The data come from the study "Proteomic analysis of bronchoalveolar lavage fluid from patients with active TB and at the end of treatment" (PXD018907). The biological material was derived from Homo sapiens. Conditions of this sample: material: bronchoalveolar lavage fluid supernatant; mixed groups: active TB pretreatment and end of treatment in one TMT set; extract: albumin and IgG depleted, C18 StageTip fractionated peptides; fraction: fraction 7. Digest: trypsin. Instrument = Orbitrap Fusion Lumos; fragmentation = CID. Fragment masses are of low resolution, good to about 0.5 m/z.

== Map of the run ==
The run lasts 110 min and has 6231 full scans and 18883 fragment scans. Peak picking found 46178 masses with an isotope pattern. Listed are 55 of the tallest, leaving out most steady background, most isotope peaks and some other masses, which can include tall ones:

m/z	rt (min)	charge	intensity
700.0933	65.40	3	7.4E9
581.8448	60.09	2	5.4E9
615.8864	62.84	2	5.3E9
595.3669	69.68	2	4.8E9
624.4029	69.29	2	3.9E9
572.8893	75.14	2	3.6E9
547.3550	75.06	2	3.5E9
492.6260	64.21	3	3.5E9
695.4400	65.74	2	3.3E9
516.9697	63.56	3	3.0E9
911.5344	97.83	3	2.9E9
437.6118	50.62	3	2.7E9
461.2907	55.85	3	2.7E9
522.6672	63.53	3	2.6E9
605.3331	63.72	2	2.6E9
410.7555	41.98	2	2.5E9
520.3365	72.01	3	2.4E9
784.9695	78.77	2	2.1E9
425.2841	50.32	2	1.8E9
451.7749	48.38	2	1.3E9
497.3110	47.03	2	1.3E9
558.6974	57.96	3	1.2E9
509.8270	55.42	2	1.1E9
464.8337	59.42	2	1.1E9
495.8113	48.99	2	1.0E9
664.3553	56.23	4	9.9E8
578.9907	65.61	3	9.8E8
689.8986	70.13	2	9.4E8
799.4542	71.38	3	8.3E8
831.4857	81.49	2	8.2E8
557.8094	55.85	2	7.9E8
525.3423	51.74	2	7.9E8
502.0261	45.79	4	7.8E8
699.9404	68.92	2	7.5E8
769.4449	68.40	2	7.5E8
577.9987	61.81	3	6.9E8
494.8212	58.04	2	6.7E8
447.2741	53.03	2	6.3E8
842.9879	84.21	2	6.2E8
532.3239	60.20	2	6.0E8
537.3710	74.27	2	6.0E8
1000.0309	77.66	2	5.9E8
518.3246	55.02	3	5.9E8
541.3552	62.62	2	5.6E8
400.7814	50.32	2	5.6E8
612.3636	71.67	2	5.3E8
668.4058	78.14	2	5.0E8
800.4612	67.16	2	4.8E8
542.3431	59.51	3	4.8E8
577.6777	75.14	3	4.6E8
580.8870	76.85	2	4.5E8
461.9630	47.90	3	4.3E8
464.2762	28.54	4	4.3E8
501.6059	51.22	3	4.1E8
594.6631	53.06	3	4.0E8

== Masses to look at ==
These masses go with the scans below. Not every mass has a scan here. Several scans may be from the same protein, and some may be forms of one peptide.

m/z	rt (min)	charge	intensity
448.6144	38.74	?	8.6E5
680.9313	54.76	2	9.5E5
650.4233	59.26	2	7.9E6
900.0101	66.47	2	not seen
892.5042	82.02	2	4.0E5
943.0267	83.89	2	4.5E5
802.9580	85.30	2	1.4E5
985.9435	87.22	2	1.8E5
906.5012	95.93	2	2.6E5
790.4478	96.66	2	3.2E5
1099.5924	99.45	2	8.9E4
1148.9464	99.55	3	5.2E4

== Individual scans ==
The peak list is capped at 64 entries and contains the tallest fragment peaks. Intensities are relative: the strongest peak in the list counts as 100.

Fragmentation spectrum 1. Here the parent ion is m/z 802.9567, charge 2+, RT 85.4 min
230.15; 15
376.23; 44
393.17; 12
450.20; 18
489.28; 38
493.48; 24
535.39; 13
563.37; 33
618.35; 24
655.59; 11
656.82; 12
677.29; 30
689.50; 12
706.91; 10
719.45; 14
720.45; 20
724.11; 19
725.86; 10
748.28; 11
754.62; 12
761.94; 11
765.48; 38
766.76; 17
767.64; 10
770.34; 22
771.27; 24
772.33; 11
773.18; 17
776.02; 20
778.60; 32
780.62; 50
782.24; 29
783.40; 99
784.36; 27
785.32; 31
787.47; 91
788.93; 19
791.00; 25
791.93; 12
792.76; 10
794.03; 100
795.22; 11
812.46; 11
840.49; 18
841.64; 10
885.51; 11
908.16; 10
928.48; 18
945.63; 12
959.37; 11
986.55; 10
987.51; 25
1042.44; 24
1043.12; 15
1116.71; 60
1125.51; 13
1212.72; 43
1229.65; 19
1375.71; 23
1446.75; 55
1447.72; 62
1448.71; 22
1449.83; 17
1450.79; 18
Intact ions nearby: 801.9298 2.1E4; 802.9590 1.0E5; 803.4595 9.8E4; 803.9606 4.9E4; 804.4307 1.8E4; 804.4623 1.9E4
Identified fragments: y(1) +K(tmt) 376.23; y(2) +I 489.28; y(3) +E 618.35; y(4) +F 765.48; y(5) +Y 928.48; y(6) +N 1042.44; y(8) +GI 1212.72; b(1) +(tmt)-Y 393.17; b(2) +G 450.20; b(3) +I 563.37; b(4) +N 677.29; b(5) +Y 840.49; b(6) +F 987.51; b(7) +E 1116.71; b(8) +I 1229.65; a(3) 535.39; p-H2O++ 794.03; b(5) isotope 841.64
Peptide matches: {"(tmt)-YGINYFEIK(tmt)": 0.99}
From: Ezrin (EZR, P15311)

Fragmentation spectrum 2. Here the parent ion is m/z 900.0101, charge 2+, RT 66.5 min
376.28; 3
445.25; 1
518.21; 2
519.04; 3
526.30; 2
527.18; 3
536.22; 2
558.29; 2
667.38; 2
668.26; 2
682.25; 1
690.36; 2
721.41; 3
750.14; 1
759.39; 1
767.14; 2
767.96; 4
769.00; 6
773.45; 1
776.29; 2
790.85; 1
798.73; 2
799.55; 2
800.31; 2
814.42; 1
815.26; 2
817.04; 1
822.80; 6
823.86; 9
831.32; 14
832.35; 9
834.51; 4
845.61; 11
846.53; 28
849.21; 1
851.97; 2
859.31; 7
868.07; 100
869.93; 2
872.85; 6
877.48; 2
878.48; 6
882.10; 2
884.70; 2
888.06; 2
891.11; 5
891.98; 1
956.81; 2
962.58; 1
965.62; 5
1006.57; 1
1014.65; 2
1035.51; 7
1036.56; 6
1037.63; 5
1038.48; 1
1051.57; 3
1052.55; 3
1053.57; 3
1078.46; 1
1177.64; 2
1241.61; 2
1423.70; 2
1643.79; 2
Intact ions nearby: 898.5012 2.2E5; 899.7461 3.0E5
Identified fragments: y(1) +K(tmt) 376.28; y(6) 965.62; y(8) +YL 1241.61; b(4) 721.41; b(5) +L 834.51; p-H2O++ 891.11
Peptide matches: {"(tmt)-NTLYLQM(ox)NSLK(tmt)": 0.90}
From: Immunoglobulin heavy variable 3-15 (IGHV3-15, A0A0B4J1V0)

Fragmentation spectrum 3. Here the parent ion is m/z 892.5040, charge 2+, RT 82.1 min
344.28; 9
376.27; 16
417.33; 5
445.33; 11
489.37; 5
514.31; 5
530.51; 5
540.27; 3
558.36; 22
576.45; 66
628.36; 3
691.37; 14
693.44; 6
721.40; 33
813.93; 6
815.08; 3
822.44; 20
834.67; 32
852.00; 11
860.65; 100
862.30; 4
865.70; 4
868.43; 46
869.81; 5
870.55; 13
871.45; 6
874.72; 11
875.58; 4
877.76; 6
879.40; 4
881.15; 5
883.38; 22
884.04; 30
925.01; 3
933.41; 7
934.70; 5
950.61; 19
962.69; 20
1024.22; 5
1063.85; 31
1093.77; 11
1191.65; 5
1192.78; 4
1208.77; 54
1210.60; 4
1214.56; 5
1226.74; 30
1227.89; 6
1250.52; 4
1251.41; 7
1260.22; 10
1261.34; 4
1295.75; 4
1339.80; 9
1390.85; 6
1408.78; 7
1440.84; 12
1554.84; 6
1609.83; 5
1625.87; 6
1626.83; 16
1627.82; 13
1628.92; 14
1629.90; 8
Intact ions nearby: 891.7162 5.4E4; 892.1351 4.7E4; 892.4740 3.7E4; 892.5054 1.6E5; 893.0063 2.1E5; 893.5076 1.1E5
Against scan 2, this peptide measures about 15.01 Da lighter. The peaks in common include that scan's b(4), b(5) and y(1). Moved by the same mass: that scan's y(6) to 950.61, y(8) to 1226.74.
Identified fragments: y(1) +K(tmt) 376.27; y(2) +L 489.37; y(3) +S 576.45; y(4) +N(deam) 691.37; y(5) +M 822.44; y(6) +Q 950.61; y(7) +L 1063.85; y(8) +Y 1226.74; y(9) +L 1339.80; y(10) +T 1440.84; b(1) +(tmt)-N 344.28; b(2) +T 445.33; b(3) +L 558.36; b(4) +Y 721.40; b(5) +L 834.67; b(6) +Q 962.69; b(7) +M 1093.77; b(8) +N(deam) 1208.77; b(9) +S 1295.75; b(10) +L 1408.78; y(6)-NH3 933.41; b(3)-H2O 540.27; b(8)-NH3 1191.65; b(10)-H2O 1390.85; a(2) 417.33; a(3) 530.51; a(4) 693.44; a(6) 934.70; p-H2O++ 883.38; b(8)-NH3 isotope 1192.78; y(8) isotope 1227.89
Peptide matches: {"(tmt)-NTLYLQMN(deam)SLK(tmt)": 0.99}
From: Immunoglobulin heavy variable 3-15 (IGHV3-15, A0A0B4J1V0)

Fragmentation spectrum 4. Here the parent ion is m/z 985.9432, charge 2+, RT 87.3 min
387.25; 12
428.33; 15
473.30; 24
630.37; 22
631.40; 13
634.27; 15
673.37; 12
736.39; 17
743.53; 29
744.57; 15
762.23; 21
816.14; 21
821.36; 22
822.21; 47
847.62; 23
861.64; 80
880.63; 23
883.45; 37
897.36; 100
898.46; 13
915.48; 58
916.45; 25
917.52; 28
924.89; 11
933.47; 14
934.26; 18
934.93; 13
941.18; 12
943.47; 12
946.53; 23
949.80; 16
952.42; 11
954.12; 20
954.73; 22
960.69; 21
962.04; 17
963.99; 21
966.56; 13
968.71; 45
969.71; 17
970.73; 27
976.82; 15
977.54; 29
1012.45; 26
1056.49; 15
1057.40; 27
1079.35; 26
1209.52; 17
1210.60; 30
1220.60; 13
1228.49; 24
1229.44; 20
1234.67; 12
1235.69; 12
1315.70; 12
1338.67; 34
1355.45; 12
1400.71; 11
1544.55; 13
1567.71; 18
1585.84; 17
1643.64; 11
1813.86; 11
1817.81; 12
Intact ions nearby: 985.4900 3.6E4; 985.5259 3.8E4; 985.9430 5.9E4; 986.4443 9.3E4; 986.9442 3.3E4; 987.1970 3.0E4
Identified fragments: y(3) +HAC(cam) 387.25; y(5) +SC(cam) 634.27; y(7) +GA 762.23; y(9) +YM 1056.49; y(11) +GD 1228.49; y(15)++ 822.21; b(2) +(tmt)-VV 428.33; b(4) +MA 630.37; b(5) +L 743.53; b(7) +GD 915.48; b(9) +YM 1209.52; b(14)++ 861.64; b(7)-H2O or b(15)++ 897.36; p-H2O++ 976.82; b(5) isotope 744.57; b(7) isotope 916.45; y(11) isotope 1229.44
Peptide matches: {"(tmt)-VVMALGDYMGASC(cam)HAC(cam)": 0.99}
From: Eukaryotic initiation factor 4A-I (EIF4A1, P60842)

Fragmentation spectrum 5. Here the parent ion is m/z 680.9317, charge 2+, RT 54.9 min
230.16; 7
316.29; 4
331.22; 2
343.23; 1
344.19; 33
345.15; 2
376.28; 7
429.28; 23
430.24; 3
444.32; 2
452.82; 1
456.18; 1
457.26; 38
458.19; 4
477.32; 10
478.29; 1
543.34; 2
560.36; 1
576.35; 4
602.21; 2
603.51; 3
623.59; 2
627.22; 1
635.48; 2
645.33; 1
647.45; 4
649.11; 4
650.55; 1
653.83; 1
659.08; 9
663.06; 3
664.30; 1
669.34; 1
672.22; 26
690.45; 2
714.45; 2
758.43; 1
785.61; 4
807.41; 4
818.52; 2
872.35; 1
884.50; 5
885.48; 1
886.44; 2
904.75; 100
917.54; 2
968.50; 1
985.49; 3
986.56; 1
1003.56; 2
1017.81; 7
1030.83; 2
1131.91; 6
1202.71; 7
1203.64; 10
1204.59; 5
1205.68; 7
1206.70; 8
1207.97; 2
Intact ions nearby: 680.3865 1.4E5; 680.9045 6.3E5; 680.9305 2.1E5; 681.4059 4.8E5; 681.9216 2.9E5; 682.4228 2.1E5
Identified fragments: y(1) +K(tmt) 376.28; y(4) +GGI 603.51; y(6) +QS 818.52; y(7) +V 917.54; b(2) +(tmt)-TI 444.32; b(3) +V 543.34; b(8) 985.49; p-H2O++ 672.22; b(8) isotope 986.56
Peptide matches: {"(tmt)-TIVQSGGIK(tmt)": 0.90}
From: Rap1 GTPase-GDP dissociation stimulator 1 (RAP1GDS1, P52306)

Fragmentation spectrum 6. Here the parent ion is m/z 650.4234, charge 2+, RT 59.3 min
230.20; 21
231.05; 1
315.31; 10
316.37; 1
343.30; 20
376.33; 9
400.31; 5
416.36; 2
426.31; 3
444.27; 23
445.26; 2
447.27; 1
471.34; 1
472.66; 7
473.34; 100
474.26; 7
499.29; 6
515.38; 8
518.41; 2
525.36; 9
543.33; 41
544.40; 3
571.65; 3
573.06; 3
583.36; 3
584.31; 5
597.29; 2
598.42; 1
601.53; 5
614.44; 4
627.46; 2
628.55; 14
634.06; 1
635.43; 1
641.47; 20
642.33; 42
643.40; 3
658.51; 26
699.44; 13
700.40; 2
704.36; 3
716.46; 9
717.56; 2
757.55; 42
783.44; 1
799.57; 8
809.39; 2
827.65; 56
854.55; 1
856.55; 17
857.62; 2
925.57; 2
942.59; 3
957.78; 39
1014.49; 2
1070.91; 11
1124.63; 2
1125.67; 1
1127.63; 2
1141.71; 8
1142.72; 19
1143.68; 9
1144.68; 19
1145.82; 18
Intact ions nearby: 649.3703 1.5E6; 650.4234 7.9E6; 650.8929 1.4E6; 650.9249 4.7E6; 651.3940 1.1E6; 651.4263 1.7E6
Identified fragments: y(1) +K(tmt) 376.33; y(2) +P 473.34; b(6) 827.65; a(6) 799.57; p-H2O++ 641.47; p-NH3++ 642.33; y(2) isotope 474.26
Peptide matches: {"(tmt)-NTVIVAPK(tmt)": 0.55, "(tmt)-LVGISQPK(tmt)": 0.10}
From: Gypsy retrotransposon integrase-like protein 1 (GIN1, Q9NXP7), if the peptide is right

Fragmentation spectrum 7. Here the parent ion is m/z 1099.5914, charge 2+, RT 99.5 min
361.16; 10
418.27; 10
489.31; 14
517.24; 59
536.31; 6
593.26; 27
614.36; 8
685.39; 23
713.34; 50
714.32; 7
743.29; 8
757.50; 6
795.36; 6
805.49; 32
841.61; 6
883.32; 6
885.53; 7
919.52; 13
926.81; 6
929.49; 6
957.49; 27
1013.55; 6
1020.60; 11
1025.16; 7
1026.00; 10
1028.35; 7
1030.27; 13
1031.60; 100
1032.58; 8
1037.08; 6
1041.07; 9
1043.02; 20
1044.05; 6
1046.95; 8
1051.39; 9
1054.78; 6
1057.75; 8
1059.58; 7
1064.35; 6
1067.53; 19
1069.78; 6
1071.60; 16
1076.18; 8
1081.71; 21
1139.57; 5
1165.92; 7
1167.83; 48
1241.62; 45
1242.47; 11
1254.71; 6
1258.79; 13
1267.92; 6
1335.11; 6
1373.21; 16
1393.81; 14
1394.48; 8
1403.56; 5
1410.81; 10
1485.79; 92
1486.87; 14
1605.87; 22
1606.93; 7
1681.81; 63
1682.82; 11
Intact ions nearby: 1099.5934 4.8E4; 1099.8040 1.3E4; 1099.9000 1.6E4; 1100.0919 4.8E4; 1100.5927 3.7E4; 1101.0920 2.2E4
Identified fragments: y(2) +C(cam)K(tmt) 536.31; y(3) +G 593.26; y(5) +PD 805.49; y(7) +PE 1031.60; y(9) +PI 1241.62; y(11) +PF 1485.79; y(11)++ 743.29; y(13) +PV 1681.81; y(13)++ 841.61; y(15)++ +GV 919.52; b(1) +(tmt)-M 361.16; b(2) +G 418.27; b(3) +V 517.24; b(4) +P 614.36; b(5) +V 713.34; b(7) +PF 957.49; b(8) +P 1054.78; b(9) +I 1167.83; b(11) +PE 1393.81; b(13) +PD 1605.87; y(7)-H2O 1013.55; a(3) 489.31; a(5) 685.39; a(7) 929.49; b(5) isotope 714.32; y(7) isotope 1032.58; y(9) isotope 1242.47; y(11) isotope 1486.87; b(13) isotope 1606.93; y(13) isotope 1682.82
Peptide matches: {"(tmt)-MGVPVPFPIPEPDGC(cam)K(tmt)": 0.99}
From: NPC intracellular cholesterol transporter 2 (NPC2, P61916)

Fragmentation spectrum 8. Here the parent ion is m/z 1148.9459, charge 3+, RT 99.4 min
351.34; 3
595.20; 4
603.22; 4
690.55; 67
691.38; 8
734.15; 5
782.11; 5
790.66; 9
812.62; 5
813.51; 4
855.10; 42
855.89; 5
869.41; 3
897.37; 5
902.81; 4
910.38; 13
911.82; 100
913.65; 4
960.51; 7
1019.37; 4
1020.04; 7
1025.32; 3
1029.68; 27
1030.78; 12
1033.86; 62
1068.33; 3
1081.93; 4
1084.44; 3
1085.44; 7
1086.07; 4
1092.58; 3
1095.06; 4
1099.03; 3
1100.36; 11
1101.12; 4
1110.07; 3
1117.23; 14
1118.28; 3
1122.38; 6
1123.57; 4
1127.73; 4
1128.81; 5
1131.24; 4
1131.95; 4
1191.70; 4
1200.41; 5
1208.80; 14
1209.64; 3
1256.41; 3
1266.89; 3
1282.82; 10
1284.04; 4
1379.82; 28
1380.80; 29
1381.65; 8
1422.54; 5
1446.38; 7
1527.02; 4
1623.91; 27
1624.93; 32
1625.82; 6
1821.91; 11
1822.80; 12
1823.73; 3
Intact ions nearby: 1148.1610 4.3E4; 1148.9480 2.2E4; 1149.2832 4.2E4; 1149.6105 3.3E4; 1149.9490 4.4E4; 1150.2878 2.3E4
Identified fragments: y(3) +NIK(tmt) 603.22; y(7) 1029.68; y(8) +V 1128.81; y(10) +PG 1282.82; y(11) +P 1379.82; y(11)++ 690.55; y(13) +PF 1623.91; y(13)++ 812.62; b(6) 910.38; b(8) +PD 1122.38; b(13)++ 790.66; b(14)++ +E 855.10; b(15) +L 1821.91; b(15)++ 911.82; b(17)++ +PF 1033.86; b(21)++ 1208.80; y(7) isotope 1030.78; b(8) isotope 1123.57; y(11) isotope 1380.80; y(13) isotope 1624.93; b(15) isotope 1822.80
Peptide matches: {"(tmt)-AC(cam)PSHQPDISSGLELPFPPGVPTLDNIK(tmt)": 0.90}
From: Extracellular matrix protein 1 (ECM1, Q16610)

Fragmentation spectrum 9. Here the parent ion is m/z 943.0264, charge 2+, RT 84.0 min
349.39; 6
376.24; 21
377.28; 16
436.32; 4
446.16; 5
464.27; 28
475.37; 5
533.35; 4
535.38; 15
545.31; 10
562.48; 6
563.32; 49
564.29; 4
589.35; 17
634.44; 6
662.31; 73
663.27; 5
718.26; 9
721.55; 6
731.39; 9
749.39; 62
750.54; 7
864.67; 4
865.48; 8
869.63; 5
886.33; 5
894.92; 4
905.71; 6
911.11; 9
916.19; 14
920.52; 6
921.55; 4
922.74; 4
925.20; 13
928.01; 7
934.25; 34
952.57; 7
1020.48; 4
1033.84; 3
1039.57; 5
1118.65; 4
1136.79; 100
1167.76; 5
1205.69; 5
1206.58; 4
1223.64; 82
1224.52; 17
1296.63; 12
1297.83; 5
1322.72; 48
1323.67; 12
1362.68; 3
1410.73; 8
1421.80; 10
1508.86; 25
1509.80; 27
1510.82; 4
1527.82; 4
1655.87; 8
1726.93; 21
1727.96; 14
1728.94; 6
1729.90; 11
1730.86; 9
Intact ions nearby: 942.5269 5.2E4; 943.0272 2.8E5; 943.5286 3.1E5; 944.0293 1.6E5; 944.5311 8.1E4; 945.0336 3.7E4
Identified fragments: y(1) +K(tmt) 376.24; y(2) +V 475.37; y(3) +N 589.35; y(4) +E 718.26; y(5) +F 865.48; y(6) +S 952.57; y(7) +S 1039.57; y(8) +P 1136.79; y(9) +S 1223.64; y(10) +V 1322.72; y(11) +V 1421.80; y(12) +S 1508.86; b(1) +(tmt)-F 377.28; b(2) +S 464.27; b(3) +V 563.32; b(4) +V 662.31; b(5) +S 749.39; b(8) +PSS 1020.48; b(9) +F 1167.76; b(10) +E 1296.63; b(11) +N 1410.73; b(12) +V 1509.80; y(8)-H2O 1118.65; y(9)-H2O 1205.69; b(2)-H2O 446.16; b(3)-H2O 545.31; b(5)-H2O 731.39; a(2) 436.32; a(3) 535.38; a(4) 634.44; a(5) 721.55; p-H2O++ 934.25; b(3) isotope 564.29; b(4) isotope 663.27; b(5) isotope 750.54; y(9) isotope 1224.52; b(10) isotope 1297.83; y(10) isotope 1323.67; b(12) isotope 1510.82
Peptide matches: {"(tmt)-FSVVSPSSFENVK(tmt)": 0.99}
From: Cell division control protein 42 homolog (CDC42, P60953)

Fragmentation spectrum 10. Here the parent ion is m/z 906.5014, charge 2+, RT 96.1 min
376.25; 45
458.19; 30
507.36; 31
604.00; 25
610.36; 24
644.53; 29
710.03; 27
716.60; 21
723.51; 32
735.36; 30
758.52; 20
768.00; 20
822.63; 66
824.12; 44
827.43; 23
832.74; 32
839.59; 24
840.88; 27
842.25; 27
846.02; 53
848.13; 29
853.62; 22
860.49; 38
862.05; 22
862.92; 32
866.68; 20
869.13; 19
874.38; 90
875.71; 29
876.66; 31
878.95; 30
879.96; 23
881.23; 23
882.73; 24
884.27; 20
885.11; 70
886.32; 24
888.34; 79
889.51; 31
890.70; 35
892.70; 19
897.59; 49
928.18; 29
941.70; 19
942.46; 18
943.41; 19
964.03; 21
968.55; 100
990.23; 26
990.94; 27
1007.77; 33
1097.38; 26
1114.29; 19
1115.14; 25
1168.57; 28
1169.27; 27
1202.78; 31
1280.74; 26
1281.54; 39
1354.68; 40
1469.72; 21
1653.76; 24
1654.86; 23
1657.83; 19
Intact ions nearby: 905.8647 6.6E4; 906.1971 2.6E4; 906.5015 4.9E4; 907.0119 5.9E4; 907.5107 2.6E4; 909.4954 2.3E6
Identified fragments: y(1) +K(tmt) 376.25; y(3) +FS 610.36; y(4) +L 723.51; y(5) +V 822.63; y(7) +C(cam)D 1097.38; y(8) +A 1168.57; y(10) +SV 1354.68; y(11) +D 1469.72; y(11)++ 735.36; b(2) +(tmt)-LD 458.19; b(4) +SV 644.53; b(6) +AC(cam) 875.71; b(9) +DVL 1202.78; p-H2O++ 897.59
Peptide matches: {"(tmt)-LDSVAC(cam)DVLFSK(tmt)": 0.99}
From: E3 ubiquitin-protein ligase UBR4 (UBR4, Q5T4S7)

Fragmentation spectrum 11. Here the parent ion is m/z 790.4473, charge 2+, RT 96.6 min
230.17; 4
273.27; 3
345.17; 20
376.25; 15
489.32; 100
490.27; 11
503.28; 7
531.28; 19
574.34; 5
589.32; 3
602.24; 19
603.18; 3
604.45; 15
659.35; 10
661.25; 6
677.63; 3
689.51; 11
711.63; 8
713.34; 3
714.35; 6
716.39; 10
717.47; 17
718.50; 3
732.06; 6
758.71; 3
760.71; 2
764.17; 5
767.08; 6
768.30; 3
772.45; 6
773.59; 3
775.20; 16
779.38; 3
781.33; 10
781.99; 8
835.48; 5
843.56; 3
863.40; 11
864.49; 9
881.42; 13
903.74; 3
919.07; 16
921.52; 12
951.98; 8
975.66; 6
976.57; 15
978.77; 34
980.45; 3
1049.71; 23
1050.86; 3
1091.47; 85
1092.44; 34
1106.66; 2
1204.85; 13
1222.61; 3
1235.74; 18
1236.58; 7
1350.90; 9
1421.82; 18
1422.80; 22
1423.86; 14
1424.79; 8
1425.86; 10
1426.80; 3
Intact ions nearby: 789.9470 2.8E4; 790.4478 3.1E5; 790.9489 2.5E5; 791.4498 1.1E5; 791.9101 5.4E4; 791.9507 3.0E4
Identified fragments: y(1) +K(tmt) 376.25; y(2) +L 489.32; y(3) +D 604.45; y(4) +L 717.47; y(5) +F 864.49; y(6) +G 921.52; y(7) +G 978.77; y(8) +A 1049.71; y(9) +W 1235.74; b(1) +(tmt)-D 345.17; b(2) +W 531.28; b(3) +A 602.24; b(4) +G 659.35; b(5) +G 716.39; b(6) +F 863.40; b(7) +L 976.57; b(8) +D 1091.47; a(2) 503.28; a(3) 574.34; a(6) 835.48; p-H2O++ 781.33; y(2) isotope 490.27; b(3) isotope 603.18; y(4) isotope 718.50; y(8) isotope 1050.86; b(8) isotope 1092.44; y(9) isotope 1236.58
Peptide matches: {"(tmt)-DWAGGFLDLK(tmt)": 0.99}
From: Integrin alpha-L (ITGAL, P20701)

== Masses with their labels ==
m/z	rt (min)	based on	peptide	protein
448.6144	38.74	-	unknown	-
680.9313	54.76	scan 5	(tmt)-TIVQSGGIK(tmt)	RAP1GDS1
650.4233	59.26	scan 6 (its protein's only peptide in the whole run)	(tmt)-NTVIVAPK(tmt) (uncertain)	GIN1, if the peptide is right (rests on one peptide)
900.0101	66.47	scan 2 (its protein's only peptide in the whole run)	(tmt)-NTLYLQM(ox)NSLK(tmt)	IGHV3-15 (rests on one peptide)
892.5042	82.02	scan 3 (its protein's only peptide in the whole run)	(tmt)-NTLYLQMN(deam)SLK(tmt)	IGHV3-15 (rests on one peptide)
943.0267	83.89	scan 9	(tmt)-FSVVSPSSFENVK(tmt)	CDC42
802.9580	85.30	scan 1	(tmt)-YGINYFEIK(tmt)	EZR
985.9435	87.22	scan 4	(tmt)-VVMALGDYMGASC(cam)HAC(cam)	EIF4A1
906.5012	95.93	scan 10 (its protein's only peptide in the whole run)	(tmt)-LDSVAC(cam)DVLFSK(tmt)	UBR4 (rests on one peptide)
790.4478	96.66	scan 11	(tmt)-DWAGGFLDLK(tmt)	ITGAL
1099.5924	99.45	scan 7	(tmt)-MGVPVPFPIPEPDGC(cam)K(tmt)	NPC2
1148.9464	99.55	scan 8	(tmt)-AC(cam)PSHQPDISSGLELPFPPGVPTLDNIK(tmt)	ECM1